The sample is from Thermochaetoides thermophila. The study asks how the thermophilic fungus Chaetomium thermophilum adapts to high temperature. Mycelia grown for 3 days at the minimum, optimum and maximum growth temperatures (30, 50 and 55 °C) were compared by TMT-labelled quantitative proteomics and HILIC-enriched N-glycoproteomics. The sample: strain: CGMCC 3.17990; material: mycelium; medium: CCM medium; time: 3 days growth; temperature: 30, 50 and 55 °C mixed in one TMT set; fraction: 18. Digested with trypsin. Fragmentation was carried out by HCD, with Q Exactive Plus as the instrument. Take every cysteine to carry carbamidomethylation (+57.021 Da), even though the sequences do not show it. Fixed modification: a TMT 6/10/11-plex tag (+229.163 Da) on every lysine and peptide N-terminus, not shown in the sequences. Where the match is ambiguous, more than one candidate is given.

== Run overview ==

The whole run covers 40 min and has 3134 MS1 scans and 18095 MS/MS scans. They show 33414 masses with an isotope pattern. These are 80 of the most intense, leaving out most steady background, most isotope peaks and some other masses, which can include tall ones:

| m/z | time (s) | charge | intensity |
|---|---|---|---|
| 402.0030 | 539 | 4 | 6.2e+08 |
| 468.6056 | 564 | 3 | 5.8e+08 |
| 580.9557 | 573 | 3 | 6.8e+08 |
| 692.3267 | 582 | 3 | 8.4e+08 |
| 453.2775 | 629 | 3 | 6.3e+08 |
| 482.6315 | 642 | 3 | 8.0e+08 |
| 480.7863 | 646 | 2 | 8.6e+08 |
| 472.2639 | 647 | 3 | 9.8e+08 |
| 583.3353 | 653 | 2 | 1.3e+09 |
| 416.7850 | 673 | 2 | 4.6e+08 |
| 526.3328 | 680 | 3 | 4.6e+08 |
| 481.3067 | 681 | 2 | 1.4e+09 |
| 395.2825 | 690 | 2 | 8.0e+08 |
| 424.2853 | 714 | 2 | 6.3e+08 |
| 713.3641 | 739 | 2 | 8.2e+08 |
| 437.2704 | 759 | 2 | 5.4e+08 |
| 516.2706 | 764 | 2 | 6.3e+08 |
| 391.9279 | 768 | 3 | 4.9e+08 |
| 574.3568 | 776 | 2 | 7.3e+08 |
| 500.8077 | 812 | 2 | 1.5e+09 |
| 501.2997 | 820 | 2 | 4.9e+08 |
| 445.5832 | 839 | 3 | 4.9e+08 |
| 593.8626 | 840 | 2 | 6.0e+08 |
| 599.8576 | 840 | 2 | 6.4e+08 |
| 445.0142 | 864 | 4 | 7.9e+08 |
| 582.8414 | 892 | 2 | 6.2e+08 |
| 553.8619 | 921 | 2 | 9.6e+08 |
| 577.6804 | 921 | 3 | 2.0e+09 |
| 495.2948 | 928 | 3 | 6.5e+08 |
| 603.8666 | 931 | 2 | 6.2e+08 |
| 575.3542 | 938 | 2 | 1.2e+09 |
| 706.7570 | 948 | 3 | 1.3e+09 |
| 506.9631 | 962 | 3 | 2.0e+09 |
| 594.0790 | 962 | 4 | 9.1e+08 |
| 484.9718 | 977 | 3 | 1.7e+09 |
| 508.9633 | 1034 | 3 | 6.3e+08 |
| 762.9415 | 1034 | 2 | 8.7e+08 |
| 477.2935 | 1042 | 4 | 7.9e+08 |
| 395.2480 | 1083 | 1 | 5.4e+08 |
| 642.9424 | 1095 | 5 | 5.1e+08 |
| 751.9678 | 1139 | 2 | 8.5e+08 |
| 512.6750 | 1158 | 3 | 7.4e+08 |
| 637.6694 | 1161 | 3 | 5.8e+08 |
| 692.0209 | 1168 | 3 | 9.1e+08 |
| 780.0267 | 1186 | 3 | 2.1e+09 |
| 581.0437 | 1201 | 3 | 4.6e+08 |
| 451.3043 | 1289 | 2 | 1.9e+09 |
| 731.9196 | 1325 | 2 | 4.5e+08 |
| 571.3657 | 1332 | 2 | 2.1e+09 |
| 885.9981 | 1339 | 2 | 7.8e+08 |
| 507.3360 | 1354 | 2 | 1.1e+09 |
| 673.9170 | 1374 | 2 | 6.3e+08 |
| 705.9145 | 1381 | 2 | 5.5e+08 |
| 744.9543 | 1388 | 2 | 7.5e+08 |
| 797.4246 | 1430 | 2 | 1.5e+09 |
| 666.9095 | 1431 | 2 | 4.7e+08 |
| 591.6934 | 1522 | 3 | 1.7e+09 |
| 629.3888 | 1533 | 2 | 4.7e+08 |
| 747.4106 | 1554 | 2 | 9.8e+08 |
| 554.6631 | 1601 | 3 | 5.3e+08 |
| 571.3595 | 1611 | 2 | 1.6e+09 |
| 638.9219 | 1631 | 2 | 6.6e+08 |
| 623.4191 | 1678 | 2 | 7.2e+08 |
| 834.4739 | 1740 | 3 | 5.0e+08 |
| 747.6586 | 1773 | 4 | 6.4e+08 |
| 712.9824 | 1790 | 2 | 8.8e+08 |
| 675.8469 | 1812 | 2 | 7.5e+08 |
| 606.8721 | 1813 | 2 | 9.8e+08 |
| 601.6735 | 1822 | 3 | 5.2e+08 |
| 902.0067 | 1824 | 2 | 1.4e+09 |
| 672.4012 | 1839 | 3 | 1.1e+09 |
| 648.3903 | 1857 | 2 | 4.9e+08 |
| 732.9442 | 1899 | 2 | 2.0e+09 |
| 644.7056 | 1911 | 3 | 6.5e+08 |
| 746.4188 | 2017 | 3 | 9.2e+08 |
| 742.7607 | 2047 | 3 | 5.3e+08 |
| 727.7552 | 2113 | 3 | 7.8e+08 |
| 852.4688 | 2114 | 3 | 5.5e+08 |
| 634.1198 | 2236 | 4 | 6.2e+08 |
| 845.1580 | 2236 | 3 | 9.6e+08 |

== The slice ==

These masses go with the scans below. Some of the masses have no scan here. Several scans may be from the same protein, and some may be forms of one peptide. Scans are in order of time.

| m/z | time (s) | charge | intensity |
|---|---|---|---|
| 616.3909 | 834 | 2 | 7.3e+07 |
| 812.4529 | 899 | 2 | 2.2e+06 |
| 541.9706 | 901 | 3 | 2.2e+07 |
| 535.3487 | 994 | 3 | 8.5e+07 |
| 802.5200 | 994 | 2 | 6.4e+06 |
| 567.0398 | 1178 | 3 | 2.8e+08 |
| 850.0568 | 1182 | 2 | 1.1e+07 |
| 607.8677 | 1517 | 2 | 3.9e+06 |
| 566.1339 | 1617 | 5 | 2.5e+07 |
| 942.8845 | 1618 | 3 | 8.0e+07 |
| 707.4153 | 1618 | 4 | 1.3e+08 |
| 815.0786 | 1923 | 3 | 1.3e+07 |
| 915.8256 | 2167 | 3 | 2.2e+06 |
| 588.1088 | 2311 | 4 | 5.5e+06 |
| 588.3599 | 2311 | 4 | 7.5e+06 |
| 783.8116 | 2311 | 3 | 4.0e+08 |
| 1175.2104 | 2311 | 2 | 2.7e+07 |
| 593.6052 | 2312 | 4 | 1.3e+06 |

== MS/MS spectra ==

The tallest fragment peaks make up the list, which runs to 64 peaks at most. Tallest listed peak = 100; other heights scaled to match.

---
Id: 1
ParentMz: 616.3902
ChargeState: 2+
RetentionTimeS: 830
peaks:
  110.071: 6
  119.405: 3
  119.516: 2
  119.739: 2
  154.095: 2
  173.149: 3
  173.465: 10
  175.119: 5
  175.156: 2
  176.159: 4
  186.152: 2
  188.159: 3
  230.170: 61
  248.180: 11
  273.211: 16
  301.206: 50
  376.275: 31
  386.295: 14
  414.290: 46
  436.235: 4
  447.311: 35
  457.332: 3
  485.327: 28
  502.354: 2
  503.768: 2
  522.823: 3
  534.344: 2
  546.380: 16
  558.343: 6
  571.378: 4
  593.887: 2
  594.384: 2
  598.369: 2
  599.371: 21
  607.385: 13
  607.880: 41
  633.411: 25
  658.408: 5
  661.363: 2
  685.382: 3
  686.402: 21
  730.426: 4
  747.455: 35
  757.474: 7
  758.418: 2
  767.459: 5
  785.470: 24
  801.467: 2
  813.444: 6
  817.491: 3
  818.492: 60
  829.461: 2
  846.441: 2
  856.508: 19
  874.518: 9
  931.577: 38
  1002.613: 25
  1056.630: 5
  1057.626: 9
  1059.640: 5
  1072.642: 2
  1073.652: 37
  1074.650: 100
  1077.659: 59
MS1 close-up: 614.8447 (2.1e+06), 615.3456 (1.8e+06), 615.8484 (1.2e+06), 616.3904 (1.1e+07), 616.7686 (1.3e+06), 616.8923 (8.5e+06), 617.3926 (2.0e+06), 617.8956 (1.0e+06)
Potential peptides:
1. AIANSVAK: 99%
Protein: Peptide hydrolase (CTHT_0000910, G0RYX4, Chaetomium thermophilum)
Ions assigned: [(230.170, "intact tag"), (818.492, "y6"), (301.206, "b1"), (414.290, "b2"), (607.880, "precursor-NH3^2"), (931.577, "y7"), (747.455, "y5"), (447.311, "y2"), (376.275, "y1"), (485.327, "b3"), (633.411, "y4"), (785.470, "b6"), (686.402, "b5"), (599.371, "b4"), (856.508, "b7"), (273.211, "a1"), (546.380, "y3"), (386.295, "a2"), (607.385, "precursor-H2O^2"), (757.474, "a6"), (767.459, "b6-H2O"), (658.408, "a5"), (571.378, "a4"), (730.426, "y5-NH3"), (457.332, "a3"), (801.467, "y6-NH3")]

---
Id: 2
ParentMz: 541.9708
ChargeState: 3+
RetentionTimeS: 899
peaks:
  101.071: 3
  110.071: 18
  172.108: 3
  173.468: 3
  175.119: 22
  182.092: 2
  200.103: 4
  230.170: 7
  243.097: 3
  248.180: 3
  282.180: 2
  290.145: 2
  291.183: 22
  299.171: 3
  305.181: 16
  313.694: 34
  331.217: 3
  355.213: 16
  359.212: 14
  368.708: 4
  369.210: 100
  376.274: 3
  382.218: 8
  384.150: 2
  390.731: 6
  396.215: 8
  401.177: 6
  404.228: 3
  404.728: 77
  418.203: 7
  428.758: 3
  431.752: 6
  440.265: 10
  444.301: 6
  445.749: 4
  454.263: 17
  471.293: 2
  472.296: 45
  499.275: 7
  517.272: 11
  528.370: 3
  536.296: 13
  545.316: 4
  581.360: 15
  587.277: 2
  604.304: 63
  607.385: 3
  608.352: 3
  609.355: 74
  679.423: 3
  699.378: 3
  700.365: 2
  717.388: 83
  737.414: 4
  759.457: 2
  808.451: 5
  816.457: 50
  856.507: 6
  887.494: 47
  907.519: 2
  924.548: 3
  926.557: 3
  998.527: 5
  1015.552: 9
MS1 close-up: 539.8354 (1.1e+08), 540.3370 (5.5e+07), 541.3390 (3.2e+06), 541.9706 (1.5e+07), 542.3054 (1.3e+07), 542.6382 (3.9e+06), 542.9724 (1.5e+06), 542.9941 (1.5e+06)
Potential peptides:
1. ELHQAVLSVQDR: 99%
Protein: EKC/KEOPS complex subunit GON7 (CTHT_0004960, G0RY06, Chaetomium thermophilum)
Ions assigned: [(369.210, "b4^2"), (717.388, "y6"), (404.728, "b5^2"), (609.355, "b3"), (604.304, "y5"), (816.457, "y7"), (887.494, "y8"), (472.296, "b2"), (175.119, "y1"), (110.071, "Imm-H"), (454.263, "b6^2"), (305.181, "b3^2"), (581.360, "a3"), (359.212, "b1"), (536.296, "precursor-NH3^3"), (517.272, "y4"), (1015.552, "y9"), (396.215, "b5-NH3^2"), (230.170, "intact tag"), (499.275, "y9-H2O^2"), (418.203, "y3"), (444.301, "a2"), (401.177, "y3-NH3"), (998.527, "y9-NH3"), (808.451, "b5"), (200.103, "int(QA)"), (737.414, "b4"), (445.749, "b6-NH3^2"), (545.316, "b8-H2O^2"), (101.071, "Imm-Q"), (299.171, "int(QAV)"), (699.378, "y6-H2O"), (331.217, "a1"), (172.108, "int(QA-CO)"), (587.277, "y5-NH3"), (700.365, "y6-NH3"), (907.519, "b6"), (290.145, "y2")]

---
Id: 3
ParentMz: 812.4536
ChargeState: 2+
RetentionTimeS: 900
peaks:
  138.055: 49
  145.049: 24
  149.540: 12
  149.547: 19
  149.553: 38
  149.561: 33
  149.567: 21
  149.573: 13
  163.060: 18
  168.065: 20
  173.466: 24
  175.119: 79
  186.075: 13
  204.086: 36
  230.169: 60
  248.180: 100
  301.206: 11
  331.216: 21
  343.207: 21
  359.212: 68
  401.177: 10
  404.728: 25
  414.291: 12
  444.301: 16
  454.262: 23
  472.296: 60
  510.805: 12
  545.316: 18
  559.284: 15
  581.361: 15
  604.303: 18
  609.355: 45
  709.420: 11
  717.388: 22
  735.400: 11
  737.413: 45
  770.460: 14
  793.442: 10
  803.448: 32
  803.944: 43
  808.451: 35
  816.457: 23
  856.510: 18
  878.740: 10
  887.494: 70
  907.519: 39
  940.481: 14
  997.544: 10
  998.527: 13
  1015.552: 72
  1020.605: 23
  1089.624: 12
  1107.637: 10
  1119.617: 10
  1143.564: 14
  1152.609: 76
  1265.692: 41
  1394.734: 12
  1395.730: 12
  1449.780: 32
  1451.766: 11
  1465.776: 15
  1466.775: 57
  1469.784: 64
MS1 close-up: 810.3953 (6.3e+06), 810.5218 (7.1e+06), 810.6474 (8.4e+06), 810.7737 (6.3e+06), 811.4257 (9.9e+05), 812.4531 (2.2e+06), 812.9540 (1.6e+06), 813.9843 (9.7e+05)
The same neutral mass as scan 2, in a different charge state and at about the same time. Recurring here: scan 2's b6, b6^2, y1, y5, y6, y7, y8 and y9.
Potential peptides:
1. ELHQAVLSVQDR: 99%
Protein: EKC/KEOPS complex subunit GON7 (CTHT_0004960, G0RY06, Chaetomium thermophilum)
Ions assigned: [(175.119, "y1"), (1152.609, "y10"), (1015.552, "y9"), (887.494, "y8"), (359.212, "b1"), (472.296, "b2"), (230.169, "intact tag"), (609.355, "b3"), (737.413, "b4"), (803.944, "precursor-NH3^2"), (1265.692, "y11"), (907.519, "b6"), (808.451, "b5"), (1449.780, "b11"), (803.448, "precursor-H2O^2"), (454.262, "b6^2"), (1020.605, "b7"), (816.457, "y7"), (717.388, "y6"), (331.216, "a1"), (545.316, "b8-H2O^2"), (604.303, "y5"), (444.301, "a2"), (581.361, "a3"), (998.527, "y9-NH3"), (1089.624, "b8-H2O"), (510.805, "b7^2"), (709.420, "a4"), (401.177, "y3-NH3"), (1107.637, "b8"), (997.544, "y9-H2O")]

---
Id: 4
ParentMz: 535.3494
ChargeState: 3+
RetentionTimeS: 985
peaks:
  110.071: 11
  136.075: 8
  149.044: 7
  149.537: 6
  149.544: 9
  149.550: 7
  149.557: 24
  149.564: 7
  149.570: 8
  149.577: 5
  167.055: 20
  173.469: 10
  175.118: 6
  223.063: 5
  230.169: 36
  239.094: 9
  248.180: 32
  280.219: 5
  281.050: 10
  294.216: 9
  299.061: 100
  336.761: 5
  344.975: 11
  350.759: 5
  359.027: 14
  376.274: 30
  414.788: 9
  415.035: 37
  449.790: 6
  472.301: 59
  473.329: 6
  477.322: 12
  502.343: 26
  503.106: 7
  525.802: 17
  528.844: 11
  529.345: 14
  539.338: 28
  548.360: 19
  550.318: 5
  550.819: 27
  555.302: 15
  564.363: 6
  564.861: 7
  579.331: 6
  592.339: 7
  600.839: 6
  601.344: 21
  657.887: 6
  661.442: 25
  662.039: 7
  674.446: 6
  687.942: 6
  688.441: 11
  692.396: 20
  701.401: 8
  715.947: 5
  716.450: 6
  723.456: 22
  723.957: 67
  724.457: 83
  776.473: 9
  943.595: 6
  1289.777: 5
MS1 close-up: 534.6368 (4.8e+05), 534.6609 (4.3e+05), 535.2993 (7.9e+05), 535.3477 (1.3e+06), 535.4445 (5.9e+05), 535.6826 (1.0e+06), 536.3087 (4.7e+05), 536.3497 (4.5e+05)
Potential peptides:
1. KLQDIATK: 99%
Protein: Peptide hydrolase (CTHT_0000910, G0RYX4, Chaetomium thermophilum)
Ions assigned: [(472.301, "b4^2"), (230.169, "intact tag"), (376.274, "y1"), (661.442, "y4"), (548.360, "y3"), (529.345, "precursor-H2O^3"), (477.322, "y2"), (528.844, "b5^2"), (414.788, "b3^2"), (776.473, "y5"), (294.216, "b1^2"), (564.861, "b6^2 13C"), (564.363, "b6^2"), (943.595, "b4"), (350.759, "b2^2")]

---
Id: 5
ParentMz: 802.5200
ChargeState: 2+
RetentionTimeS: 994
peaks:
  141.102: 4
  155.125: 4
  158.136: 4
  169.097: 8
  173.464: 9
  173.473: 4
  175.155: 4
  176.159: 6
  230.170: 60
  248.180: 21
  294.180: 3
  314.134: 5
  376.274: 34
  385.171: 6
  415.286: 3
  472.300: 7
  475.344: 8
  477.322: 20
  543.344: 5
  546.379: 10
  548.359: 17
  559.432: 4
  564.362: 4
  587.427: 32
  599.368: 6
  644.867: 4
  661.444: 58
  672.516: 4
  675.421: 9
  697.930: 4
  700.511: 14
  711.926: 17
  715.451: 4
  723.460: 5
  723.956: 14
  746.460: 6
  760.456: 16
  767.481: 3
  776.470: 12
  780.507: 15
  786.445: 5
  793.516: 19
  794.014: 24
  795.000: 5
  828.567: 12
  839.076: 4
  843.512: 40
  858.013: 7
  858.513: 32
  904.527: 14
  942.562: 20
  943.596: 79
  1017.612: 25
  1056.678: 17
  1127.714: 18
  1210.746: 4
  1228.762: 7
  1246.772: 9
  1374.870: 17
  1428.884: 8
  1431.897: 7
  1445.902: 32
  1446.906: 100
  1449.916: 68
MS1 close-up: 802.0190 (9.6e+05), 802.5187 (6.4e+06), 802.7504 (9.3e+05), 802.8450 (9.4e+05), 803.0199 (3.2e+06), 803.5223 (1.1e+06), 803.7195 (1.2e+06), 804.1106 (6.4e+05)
Same neutral mass as scan 4, in a different charge state and at about the same time. The peaks in common include that scan's b4, b4^2, b6^2, y1, y2, y3, y4 and y5.
Potential peptides:
1. KLQDIATK: 99%
Protein: Peptide hydrolase (CTHT_0000910, G0RYX4, Chaetomium thermophilum)
Ions assigned: [(943.596, "b4"), (230.170, "intact tag"), (661.444, "y4"), (376.274, "y1"), (587.427, "b1"), (1017.612, "y7"), (794.014, "precursor-H2O^2 13C"), (477.322, "y2"), (793.516, "precursor-H2O^2"), (1127.714, "b6"), (548.359, "y3"), (1056.678, "b5"), (700.511, "b2"), (904.527, "y6"), (828.567, "b3"), (776.470, "y5"), (472.300, "b4^2"), (1228.762, "b7"), (559.432, "a1"), (672.516, "a2"), (1210.746, "b7-H2O"), (564.362, "b6^2")]

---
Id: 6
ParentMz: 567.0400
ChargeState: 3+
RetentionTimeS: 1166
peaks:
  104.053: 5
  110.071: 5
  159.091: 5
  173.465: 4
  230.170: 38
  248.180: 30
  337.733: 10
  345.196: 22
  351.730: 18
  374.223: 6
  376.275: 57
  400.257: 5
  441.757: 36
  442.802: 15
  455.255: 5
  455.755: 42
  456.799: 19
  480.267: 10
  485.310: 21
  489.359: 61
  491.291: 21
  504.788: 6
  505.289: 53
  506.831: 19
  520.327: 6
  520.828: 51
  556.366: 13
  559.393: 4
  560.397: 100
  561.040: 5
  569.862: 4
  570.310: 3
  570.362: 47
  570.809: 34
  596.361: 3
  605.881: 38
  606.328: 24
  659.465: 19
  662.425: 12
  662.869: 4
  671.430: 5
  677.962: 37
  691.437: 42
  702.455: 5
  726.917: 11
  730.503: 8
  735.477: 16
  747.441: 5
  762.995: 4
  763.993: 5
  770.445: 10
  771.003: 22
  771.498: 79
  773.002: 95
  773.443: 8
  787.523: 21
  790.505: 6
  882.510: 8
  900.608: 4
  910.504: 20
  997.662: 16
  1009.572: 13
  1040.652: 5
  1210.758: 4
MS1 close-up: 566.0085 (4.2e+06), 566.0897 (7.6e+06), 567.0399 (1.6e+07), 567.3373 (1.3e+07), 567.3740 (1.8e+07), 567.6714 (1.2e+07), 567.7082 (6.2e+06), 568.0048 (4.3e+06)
Potential peptides:
1. DKPLGAVALK: 99%
Protein: Maltose/maltodextrin-binding periplasmic protein (malE, P0AEX9, Escherichia coli)
Ions assigned: [(560.397, "y3"), (489.359, "y2"), (376.275, "y1"), (520.828, "b6^2"), (570.362, "b7^2"), (605.881, "b8^2"), (230.170, "intact tag"), (677.962, "y9^2"), (345.196, "b1"), (787.523, "y6"), (485.310, "b5^2"), (456.799, "b4^2"), (659.465, "y4"), (351.730, "b2^2"), (997.662, "y8"), (662.425, "b9^2"), (730.503, "y5"), (702.455, "b2"), (1040.652, "b6"), (400.257, "b3^2"), (561.040, "precursor-H2O^3"), (900.608, "y7"), (1210.758, "b8")]

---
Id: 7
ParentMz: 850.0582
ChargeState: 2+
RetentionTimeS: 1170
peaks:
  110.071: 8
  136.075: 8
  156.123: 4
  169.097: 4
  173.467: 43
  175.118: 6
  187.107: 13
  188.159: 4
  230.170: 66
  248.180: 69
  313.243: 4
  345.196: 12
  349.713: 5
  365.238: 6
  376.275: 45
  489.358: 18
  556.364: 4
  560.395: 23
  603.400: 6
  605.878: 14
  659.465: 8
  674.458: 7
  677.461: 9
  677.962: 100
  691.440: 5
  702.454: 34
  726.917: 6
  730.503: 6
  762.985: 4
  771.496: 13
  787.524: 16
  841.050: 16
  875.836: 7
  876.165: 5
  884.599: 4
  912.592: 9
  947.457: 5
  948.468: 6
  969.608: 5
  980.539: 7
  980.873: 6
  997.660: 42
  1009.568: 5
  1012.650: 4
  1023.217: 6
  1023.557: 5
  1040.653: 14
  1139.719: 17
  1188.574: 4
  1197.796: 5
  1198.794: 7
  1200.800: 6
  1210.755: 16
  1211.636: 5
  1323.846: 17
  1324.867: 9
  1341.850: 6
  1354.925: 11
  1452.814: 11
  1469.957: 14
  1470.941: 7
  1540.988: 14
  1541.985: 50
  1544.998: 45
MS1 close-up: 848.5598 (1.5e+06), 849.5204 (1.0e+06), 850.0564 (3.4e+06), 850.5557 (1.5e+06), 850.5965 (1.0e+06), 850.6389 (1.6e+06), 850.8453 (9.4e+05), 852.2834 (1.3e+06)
Same neutral mass as scan 6, at another charge and at about the same time. The peaks in common include scan 6's y1, y2, y3, y4, y5, y6, y8 and y9^2.
Potential peptides:
1. DKPLGAVALK: 99%
Protein: Maltose/maltodextrin-binding periplasmic protein (malE, P0AEX9, Escherichia coli)
Ions assigned: [(677.962, "y9^2"), (230.170, "intact tag"), (376.275, "y1"), (997.660, "y8"), (702.454, "b2"), (560.395, "y3"), (489.358, "y2"), (1139.719, "b7"), (1323.846, "b9"), (841.050, "precursor-H2O^2"), (787.524, "y6"), (1210.755, "b8"), (605.878, "b8^2"), (1040.653, "b6"), (345.196, "b1"), (1354.925, "y9"), (912.592, "b4"), (659.465, "y4"), (674.458, "a2"), (730.503, "y5"), (969.608, "b5"), (884.599, "a4"), (1012.650, "a6")]

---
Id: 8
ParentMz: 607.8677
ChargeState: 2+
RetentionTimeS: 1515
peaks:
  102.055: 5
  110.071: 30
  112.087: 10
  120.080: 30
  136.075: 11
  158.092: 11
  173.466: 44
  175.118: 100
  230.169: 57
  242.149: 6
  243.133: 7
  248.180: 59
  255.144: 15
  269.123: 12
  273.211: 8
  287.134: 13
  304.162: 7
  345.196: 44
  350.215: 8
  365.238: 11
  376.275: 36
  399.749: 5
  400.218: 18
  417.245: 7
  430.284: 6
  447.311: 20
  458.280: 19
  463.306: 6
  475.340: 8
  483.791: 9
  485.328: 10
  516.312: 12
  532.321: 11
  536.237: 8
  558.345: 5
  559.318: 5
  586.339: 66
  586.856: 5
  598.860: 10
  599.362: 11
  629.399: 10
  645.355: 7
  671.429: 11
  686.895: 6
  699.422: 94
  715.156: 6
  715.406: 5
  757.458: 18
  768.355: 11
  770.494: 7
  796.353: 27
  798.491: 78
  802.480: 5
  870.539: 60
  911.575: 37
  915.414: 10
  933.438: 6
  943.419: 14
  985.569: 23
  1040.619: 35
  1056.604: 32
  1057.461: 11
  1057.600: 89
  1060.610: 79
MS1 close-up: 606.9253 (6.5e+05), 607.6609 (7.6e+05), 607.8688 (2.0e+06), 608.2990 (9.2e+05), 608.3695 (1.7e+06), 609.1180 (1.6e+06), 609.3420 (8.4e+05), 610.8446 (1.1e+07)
Potential peptides:
1. DIQLVLER: 99%
Protein: Transcription initiation factor TFIID subunit 12 domain-containing protein (CTHT_0016500, G0S2A1, Chaetomium thermophilum)
Ions assigned: [(175.118, "y1"), (699.422, "b4"), (798.491, "b5"), (586.339, "b3"), (870.539, "y7"), (230.169, "intact tag"), (345.196, "b1"), (911.575, "b6"), (1040.619, "b7"), (458.280, "b2"), (757.458, "y6"), (400.218, "y3-NH3"), (287.134, "y2-NH3"), (516.312, "y4"), (158.092, "y1-NH3"), (599.362, "precursor-H2O^2 13C"), (671.429, "a4"), (629.399, "y5"), (598.860, "precursor-H2O^2"), (112.087, "Imm-R-NH3"), (243.133, "int(LE)"), (304.162, "y2"), (417.245, "y3"), (770.494, "a5"), (242.149, "int(IQ)"), (430.284, "a2"), (102.055, "Imm-E"), (558.345, "a3")]

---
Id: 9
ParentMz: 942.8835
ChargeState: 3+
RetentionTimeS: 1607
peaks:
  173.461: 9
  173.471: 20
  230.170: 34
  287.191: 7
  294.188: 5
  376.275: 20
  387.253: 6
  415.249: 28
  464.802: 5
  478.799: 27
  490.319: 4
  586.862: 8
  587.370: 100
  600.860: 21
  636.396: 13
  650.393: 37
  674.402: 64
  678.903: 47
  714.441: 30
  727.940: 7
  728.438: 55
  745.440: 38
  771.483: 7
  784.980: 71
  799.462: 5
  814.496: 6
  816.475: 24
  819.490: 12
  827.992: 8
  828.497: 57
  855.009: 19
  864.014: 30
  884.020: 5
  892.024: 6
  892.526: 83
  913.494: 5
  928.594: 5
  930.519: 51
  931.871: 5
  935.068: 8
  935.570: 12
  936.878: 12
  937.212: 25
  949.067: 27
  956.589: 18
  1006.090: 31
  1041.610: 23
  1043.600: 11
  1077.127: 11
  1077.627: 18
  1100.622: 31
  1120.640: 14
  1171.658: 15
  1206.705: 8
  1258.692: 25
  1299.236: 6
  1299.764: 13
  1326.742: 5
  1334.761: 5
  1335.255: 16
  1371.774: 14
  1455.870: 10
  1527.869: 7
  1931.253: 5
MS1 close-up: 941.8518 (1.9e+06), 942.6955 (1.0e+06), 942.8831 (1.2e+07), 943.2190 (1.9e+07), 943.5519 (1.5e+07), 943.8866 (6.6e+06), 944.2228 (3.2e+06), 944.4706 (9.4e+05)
Potential peptides:
1. GQPSKPFVGVLSAGINAASPNK: 99%
Protein: Maltose/maltodextrin-binding periplasmic protein (malE, P0AEX9, Escherichia coli)
Ions assigned: [(587.370, "y3"), (892.526, "b14^2"), (784.980, "b11^2"), (674.402, "y4"), (828.497, "b12^2"), (728.438, "b10^2"), (930.519, "y7"), (678.903, "b9^2"), (745.440, "y5"), (650.393, "b8^2"), (230.170, "intact tag"), (1006.090, "b16^2"), (1100.622, "y9"), (864.014, "b13^2"), (415.249, "b2"), (949.067, "b15^2"), (478.799, "b5^2"), (937.212, "precursor-NH3^3"), (1258.692, "y11"), (816.475, "y6"), (1041.610, "b17^2"), (600.860, "b7^2"), (376.275, "y1"), (855.009, "b13-H2O^2"), (956.589, "b5"), (1077.627, "b18^2 13C"), (1171.658, "y10"), (1120.640, "b19^2"), (1371.774, "y12"), (819.490, "b12-H2O^2"), (936.878, "precursor-H2O^3"), (1077.127, "b18^2"), (1043.600, "y8"), (1455.870, "b10"), (1206.705, "y20^2"), (287.191, "b1"), (1527.869, "y14"), (387.253, "a2"), (928.594, "a5"), (294.188, "y3^2"), (913.494, "y7-NH3"), (884.020, "b14-NH3^2"), (490.319, "y2")]

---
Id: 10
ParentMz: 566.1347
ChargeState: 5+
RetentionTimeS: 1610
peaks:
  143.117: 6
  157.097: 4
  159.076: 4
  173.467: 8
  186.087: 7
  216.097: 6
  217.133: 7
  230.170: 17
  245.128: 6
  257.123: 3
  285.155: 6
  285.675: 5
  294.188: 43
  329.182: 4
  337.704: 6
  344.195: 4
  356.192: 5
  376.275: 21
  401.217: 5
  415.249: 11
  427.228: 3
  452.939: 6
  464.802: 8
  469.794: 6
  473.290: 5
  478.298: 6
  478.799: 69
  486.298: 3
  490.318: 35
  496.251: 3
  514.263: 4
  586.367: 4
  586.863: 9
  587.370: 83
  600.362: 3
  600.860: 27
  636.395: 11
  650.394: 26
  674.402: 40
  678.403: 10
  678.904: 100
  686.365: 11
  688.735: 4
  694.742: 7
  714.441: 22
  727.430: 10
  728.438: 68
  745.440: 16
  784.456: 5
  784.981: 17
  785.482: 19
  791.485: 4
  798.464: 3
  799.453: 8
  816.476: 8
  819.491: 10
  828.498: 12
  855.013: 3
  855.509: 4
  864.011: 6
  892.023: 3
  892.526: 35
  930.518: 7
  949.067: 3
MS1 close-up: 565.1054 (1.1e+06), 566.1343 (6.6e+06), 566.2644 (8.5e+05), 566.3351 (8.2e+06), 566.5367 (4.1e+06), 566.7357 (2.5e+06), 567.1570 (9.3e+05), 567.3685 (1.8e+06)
Same neutral mass as scan 9, at another charge and at about the same time. The peaks in common include scan 9's y1, y2, y3, y3^2, y4, y5, y6 and y7.
Potential peptides:
1. GQPSKPFVGVLSAGINAASPNK: 99%
Protein: Maltose/maltodextrin-binding periplasmic protein (malE, P0AEX9, Escherichia coli)
Ions assigned: [(678.904, "b9^2"), (587.370, "y3"), (478.799, "b5^2"), (728.438, "b10^2"), (294.188, "y3^2"), (674.402, "y4"), (892.526, "b14^2"), (490.318, "y2"), (600.860, "b7^2"), (650.394, "b8^2"), (376.275, "y1"), (785.482, "b11^2 13C"), (784.981, "b11^2"), (230.170, "intact tag"), (745.440, "y5"), (828.498, "b12^2"), (415.249, "b2"), (727.430, "y5-H2O"), (819.491, "b12-H2O^2"), (816.476, "y6"), (799.453, "y6-NH3"), (186.087, "int(NA)"), (930.518, "y7"), (217.133, "int(PF-CO)"), (216.097, "int(SAG)"), (469.794, "b5-H2O^2"), (864.011, "b13^2"), (337.704, "y4^2"), (285.155, "int(GIN)"), (245.128, "int(PF)"), (356.192, "int(AGIN)"), (285.675, "y3-NH3^2"), (473.290, "y2-NH3"), (401.217, "int(PFVG)"), (855.509, "b13-NH3^2"), (344.195, "int(PFV)"), (329.182, "int(LSAG)"), (157.097, "int(VG)"), (159.076, "int(SA)"), (949.067, "b15^2"), (798.464, "y6-H2O"), (855.013, "b13-H2O^2"), (257.123, "int(NAA)")]

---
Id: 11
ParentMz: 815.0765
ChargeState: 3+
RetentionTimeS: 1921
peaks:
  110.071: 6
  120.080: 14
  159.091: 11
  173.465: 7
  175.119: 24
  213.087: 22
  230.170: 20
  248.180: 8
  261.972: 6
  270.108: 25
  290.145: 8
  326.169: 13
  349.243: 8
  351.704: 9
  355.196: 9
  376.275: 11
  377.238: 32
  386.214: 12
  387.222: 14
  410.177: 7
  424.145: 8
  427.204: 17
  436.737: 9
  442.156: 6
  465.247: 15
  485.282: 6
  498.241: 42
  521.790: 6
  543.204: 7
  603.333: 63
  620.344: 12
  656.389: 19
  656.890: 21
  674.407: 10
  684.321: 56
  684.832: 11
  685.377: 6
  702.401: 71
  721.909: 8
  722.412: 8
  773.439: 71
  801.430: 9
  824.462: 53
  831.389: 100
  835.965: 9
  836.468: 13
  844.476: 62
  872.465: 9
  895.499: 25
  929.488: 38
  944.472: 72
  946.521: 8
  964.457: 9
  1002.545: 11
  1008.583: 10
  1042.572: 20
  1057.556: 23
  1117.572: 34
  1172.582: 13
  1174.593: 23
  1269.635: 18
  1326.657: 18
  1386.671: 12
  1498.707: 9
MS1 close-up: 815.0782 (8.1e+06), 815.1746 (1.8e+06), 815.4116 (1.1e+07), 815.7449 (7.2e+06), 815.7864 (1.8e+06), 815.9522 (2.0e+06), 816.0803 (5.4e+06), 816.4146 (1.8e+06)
Potential peptides:
1. FPQ(deam)VAATGDGPDIIFWAHDR: 95%
Protein: Maltose/maltodextrin-binding periplasmic protein (malE, P0AEX9, Escherichia coli)
Ions assigned: [(831.389, "y6"), (944.472, "y7"), (773.439, "b5"), (702.401, "b4"), (603.333, "b3"), (844.476, "b6"), (684.321, "y5"), (498.241, "y4"), (1117.572, "b9"), (377.238, "b1"), (270.108, "int(DGP)"), (175.119, "y1"), (1174.593, "b10"), (1057.556, "y8"), (213.087, "int(PD)"), (230.170, "intact tag"), (1269.635, "y10"), (1326.657, "y11"), (427.204, "y3"), (120.080, "Imm-F"), (1172.582, "y9"), (326.169, "int(PQ(deam)V)"), (1386.671, "b12"), (1002.545, "b8"), (159.091, "Imm-W"), (674.407, "a4"), (1498.707, "y13"), (290.145, "y2"), (349.243, "a1"), (410.177, "y3-NH3"), (685.377, "b4-NH3"), (110.071, "Imm-H")]

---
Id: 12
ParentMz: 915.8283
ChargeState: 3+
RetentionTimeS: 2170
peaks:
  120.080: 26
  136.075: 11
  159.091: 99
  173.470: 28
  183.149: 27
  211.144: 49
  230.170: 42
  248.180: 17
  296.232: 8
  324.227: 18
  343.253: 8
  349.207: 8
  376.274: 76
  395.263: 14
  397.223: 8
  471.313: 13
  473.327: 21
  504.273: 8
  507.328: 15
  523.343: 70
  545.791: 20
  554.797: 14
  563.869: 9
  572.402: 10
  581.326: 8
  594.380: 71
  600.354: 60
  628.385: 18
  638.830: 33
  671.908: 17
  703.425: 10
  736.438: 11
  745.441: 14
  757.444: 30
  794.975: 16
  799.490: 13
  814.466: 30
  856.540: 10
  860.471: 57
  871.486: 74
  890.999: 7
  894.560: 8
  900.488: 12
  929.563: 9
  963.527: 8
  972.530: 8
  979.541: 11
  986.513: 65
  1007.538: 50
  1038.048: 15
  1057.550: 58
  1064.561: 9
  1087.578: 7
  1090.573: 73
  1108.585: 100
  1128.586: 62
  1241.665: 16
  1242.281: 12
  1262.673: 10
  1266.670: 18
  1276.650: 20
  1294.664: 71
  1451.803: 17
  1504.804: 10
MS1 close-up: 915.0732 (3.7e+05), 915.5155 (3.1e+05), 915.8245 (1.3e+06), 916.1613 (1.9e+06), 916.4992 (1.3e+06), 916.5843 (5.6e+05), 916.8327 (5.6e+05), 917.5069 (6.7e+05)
Potential peptides:
1. LQEPYFTWPLIAADGGYAFK: 99%
Protein: Maltose/maltodextrin-binding periplasmic protein (malE, P0AEX9, Escherichia coli)
Ions assigned: [(1108.585, "b7"), (159.091, "Imm-W"), (376.274, "y1"), (871.486, "y6"), (1090.573, "b7-H2O"), (1294.664, "b8"), (594.380, "y3"), (523.343, "y2"), (986.513, "y7"), (1128.586, "y9"), (600.354, "b3"), (1057.550, "y8"), (860.471, "b5"), (1007.538, "b6"), (211.144, "int(PL)"), (230.170, "intact tag"), (757.444, "y4"), (814.466, "y5"), (183.149, "int(PL-CO)"), (120.080, "Imm-F"), (1276.650, "b8-H2O"), (324.227, "int(PLI)"), (1266.670, "a8"), (1451.803, "y12"), (1241.665, "y10"), (395.263, "int(PLIA)"), (471.313, "b2"), (136.075, "Imm-Y"), (979.541, "a6"), (1504.804, "b10"), (1064.561, "y17-H2O^2"), (581.326, "int(PLIAAD)"), (343.253, "b1"), (397.223, "int(WPL)")]

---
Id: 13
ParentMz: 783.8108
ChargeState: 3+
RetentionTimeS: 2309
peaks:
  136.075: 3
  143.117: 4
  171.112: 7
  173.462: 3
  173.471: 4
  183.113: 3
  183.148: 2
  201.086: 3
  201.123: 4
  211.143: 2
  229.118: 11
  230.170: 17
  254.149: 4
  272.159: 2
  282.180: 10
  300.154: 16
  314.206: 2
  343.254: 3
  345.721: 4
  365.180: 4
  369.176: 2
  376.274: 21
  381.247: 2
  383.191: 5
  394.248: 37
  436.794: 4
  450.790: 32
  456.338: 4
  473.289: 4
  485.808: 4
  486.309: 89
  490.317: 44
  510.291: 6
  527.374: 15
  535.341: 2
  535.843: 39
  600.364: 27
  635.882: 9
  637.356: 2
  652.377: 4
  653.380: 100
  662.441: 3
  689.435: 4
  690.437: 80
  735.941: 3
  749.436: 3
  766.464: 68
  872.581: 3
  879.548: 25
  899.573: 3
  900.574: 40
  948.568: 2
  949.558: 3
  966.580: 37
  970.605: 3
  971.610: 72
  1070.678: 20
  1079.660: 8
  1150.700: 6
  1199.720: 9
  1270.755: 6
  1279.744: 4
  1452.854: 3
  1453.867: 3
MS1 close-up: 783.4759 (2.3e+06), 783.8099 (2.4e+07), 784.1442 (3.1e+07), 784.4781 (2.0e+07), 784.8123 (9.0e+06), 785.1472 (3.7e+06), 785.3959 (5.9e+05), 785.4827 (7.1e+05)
Potential peptides:
1. LIAYPIAVEALSLIYNK: 99%
Protein: Maltose/maltodextrin-binding periplasmic protein (malE, P0AEX9, Escherichia coli)
Ions assigned: [(653.380, "y3"), (690.437, "b4"), (971.610, "b7"), (766.464, "y4"), (490.317, "y2"), (900.574, "b6"), (966.580, "y6"), (879.548, "y5"), (376.274, "y1"), (1070.678, "b8"), (230.170, "intact tag"), (300.154, "int(AVE)"), (527.374, "b3"), (229.118, "int(VE)"), (282.180, "int(PIA)"), (1199.720, "b9"), (1079.660, "y7"), (171.112, "int(AV)"), (510.291, "int(PIAVE)"), (1270.755, "b10"), (1150.700, "y8"), (201.123, "int(LS)"), (456.338, "b2"), (473.289, "y2-NH3"), (1279.744, "y9"), (254.149, "int(ALS-H2O)"), (143.117, "int(AV-CO)"), (949.558, "y6-NH3"), (749.436, "y4-NH3"), (662.441, "a4"), (1453.867, "b12-H2O 13C"), (183.113, "int(LS-H2O)"), (136.075, "Imm-Y"), (343.254, "b1"), (201.086, "int(EA)"), (872.581, "a6"), (1452.854, "b12-H2O"), (948.568, "y6-H2O"), (381.247, "int(PIAV)"), (272.159, "int(ALS)"), (183.148, "int(PI-CO)"), (314.206, "int(LSL)"), (211.143, "int(PI)")]

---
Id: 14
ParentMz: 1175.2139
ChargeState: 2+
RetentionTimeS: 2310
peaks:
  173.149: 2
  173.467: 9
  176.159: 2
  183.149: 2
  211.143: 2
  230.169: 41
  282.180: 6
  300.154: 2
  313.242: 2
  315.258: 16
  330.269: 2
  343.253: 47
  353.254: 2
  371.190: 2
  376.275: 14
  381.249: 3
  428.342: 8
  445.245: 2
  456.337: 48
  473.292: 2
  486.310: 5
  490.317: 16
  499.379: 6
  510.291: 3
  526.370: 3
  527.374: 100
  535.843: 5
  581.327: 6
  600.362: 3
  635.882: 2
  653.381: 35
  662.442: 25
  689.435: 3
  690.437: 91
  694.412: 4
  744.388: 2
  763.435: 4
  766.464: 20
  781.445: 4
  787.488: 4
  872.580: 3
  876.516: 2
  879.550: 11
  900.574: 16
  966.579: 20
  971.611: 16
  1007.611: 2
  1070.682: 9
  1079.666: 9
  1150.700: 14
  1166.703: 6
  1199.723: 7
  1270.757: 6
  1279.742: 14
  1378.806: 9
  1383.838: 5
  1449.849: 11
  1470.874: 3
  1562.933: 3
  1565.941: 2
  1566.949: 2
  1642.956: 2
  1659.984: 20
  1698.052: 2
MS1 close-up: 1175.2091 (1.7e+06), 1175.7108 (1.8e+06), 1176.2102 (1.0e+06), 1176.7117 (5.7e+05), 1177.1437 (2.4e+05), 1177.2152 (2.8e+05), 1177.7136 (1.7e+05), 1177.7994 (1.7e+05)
The same neutral mass as scan 13, in a different charge state and at about the same time. Recurring here: scan 13's y2, y3, y4, y5, y6, y7, y8 and y9.
Potential peptides:
1. LIAYPIAVEALSLIYNK: 99%
Protein: Maltose/maltodextrin-binding periplasmic protein (malE, P0AEX9, Escherichia coli)
Ions assigned: [(527.374, "b3"), (690.437, "b4"), (456.337, "b2"), (343.253, "b1"), (230.169, "intact tag"), (653.381, "y3"), (662.442, "a4"), (966.579, "y6"), (766.464, "y4"), (1659.984, "y13"), (971.611, "b7"), (315.258, "a1"), (490.317, "y2"), (900.574, "b6"), (1279.742, "y9"), (376.275, "y1"), (1150.700, "y8"), (879.550, "y5"), (1449.849, "y11"), (1079.666, "y7"), (1378.806, "y10"), (1070.682, "b8"), (428.342, "a2"), (1199.723, "b9"), (282.180, "int(PIA)"), (1166.703, "precursor-NH3^2"), (581.327, "int(PIAVEA)"), (1270.757, "b10"), (499.379, "a3"), (1383.838, "b11"), (787.488, "b5"), (1562.933, "y12"), (381.249, "int(PIAV)"), (510.291, "int(PIAVE)"), (1470.874, "b12"), (872.580, "a6"), (1566.949, "b13-H2O 13C"), (1565.941, "b13-H2O"), (183.149, "int(PI-CO)"), (300.154, "int(AVE)"), (473.292, "y2-NH3"), (1642.956, "y13-NH3"), (371.190, "int(AVEA)"), (211.143, "int(PI)"), (445.245, "int(IAYP)")]

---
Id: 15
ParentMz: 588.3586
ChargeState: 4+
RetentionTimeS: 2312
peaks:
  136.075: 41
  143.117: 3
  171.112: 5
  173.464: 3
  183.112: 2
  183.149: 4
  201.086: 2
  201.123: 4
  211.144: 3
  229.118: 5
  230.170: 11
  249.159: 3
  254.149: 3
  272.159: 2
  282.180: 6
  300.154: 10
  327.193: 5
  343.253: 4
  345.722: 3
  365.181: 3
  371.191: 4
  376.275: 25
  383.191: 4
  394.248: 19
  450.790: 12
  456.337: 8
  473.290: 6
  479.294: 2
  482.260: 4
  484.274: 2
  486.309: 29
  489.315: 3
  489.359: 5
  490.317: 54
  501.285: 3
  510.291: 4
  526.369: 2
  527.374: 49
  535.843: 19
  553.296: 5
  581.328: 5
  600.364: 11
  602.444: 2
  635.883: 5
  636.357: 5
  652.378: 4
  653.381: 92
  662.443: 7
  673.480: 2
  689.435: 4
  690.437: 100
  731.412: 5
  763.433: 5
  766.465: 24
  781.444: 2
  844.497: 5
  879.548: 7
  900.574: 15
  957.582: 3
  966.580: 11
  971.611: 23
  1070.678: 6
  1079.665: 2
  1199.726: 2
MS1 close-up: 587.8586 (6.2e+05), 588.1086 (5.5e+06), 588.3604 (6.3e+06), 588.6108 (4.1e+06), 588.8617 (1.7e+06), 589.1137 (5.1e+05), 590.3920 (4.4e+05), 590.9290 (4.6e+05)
Potential peptides:
1. LIAYPIAVEALSLIYNK via the M+1 peak: 99%
Protein: Maltose/maltodextrin-binding periplasmic protein (malE, P0AEX9, Escherichia coli)
Ions assigned: [(690.437, "b4"), (653.381, "y3"), (490.317, "y2"), (527.374, "b3"), (136.075, "Imm-Y"), (376.275, "y1"), (766.465, "y4"), (971.611, "b7"), (900.574, "b6"), (230.170, "intact tag"), (966.580, "y6"), (300.154, "int(AVE)"), (456.337, "b2"), (662.443, "a4"), (879.548, "y5"), (473.290, "y2-NH3"), (282.180, "int(PIA)"), (1070.678, "b8"), (229.118, "int(VE)"), (636.357, "y3-NH3"), (171.112, "int(AV)"), (327.193, "y3^2"), (581.328, "int(PIAVEA)"), (183.149, "int(PI-CO)"), (201.123, "int(LS)"), (371.191, "int(AVEA)"), (510.291, "int(PIAVE)"), (343.253, "b1"), (254.149, "int(ALS-H2O)"), (143.117, "int(AV-CO)"), (211.144, "int(PI)"), (201.086, "int(EA)"), (1199.726, "b9"), (272.159, "int(ALS)"), (1079.665, "y7"), (183.112, "int(LS-H2O)")]

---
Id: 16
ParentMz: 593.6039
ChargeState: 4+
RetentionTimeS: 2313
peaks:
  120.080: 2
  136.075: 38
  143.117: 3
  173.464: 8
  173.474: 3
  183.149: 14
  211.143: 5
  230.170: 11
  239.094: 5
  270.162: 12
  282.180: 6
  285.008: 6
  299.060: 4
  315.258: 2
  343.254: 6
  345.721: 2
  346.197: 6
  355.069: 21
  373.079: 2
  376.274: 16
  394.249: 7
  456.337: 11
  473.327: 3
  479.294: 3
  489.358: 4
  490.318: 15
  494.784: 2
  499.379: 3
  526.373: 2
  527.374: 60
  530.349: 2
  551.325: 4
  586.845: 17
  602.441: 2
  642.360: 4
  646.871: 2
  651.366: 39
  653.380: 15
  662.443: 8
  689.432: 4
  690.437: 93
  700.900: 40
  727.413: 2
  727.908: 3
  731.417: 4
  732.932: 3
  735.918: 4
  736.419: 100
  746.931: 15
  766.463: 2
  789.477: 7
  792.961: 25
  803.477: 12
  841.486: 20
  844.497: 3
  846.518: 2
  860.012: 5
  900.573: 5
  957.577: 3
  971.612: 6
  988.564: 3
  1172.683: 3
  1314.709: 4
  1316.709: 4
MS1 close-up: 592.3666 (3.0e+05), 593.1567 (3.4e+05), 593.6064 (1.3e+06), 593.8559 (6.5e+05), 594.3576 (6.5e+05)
Potential peptides: no confident match

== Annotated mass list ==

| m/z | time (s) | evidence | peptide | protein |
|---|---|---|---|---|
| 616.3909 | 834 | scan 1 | AIANSVAK | Peptide hydrolase (G0RYX4) |
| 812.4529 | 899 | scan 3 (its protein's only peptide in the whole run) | ELHQAVLSVQDR | EKC/KEOPS complex subunit GON7 (G0RY06) (rests on one peptide) |
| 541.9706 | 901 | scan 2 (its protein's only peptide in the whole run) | ELHQAVLSVQDR | EKC/KEOPS complex subunit GON7 (G0RY06) (rests on one peptide) |
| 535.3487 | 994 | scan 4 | KLQDIATK | Peptide hydrolase (G0RYX4) |
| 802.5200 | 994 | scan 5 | KLQDIATK | Peptide hydrolase (G0RYX4) |
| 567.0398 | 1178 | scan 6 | DKPLGAVALK | malE |
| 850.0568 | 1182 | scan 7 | DKPLGAVALK | malE |
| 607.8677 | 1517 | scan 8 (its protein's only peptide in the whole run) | DIQLVLER | Transcription initiation factor TFIID subunit 12 domain-containing protein (G0S2A1) (rests on one peptide) |
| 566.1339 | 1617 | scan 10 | GQPSKPFVGVLSAGINAASPNK | malE |
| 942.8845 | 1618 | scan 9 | GQPSKPFVGVLSAGINAASPNK | malE |
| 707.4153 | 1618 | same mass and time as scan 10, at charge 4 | GQPSKPFVGVLSAGINAASPNK | malE |
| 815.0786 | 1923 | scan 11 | FPQ(deam)VAATGDGPDIIFWAHDR | malE |
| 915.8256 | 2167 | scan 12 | LQEPYFTWPLIAADGGYAFK | malE |
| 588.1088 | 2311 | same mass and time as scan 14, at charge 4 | LIAYPIAVEALSLIYNK | malE |
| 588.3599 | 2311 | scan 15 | LIAYPIAVEALSLIYNK via the M+1 peak | malE |
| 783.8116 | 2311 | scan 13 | LIAYPIAVEALSLIYNK | malE |
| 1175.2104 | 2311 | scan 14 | LIAYPIAVEALSLIYNK | malE |
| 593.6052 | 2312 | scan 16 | unassigned | - |

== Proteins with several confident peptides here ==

- Scans 1, 4 and 5: 2 peptides of Peptide hydrolase (CTHT_0000910, G0RYX4, Chaetomium thermophilum). These scans cover residues 52-59 and 452-459 of its 509 residues.
- Scans 6, 7, 9, 10, 11, 12, 13, 14 and 15: 5 peptides of Maltose/maltodextrin-binding periplasmic protein (malE, P0AEX9, Escherichia coli). These scans cover residues 73-92, 129-145, 177-196, 278-299 and 322-331 of its 396 residues.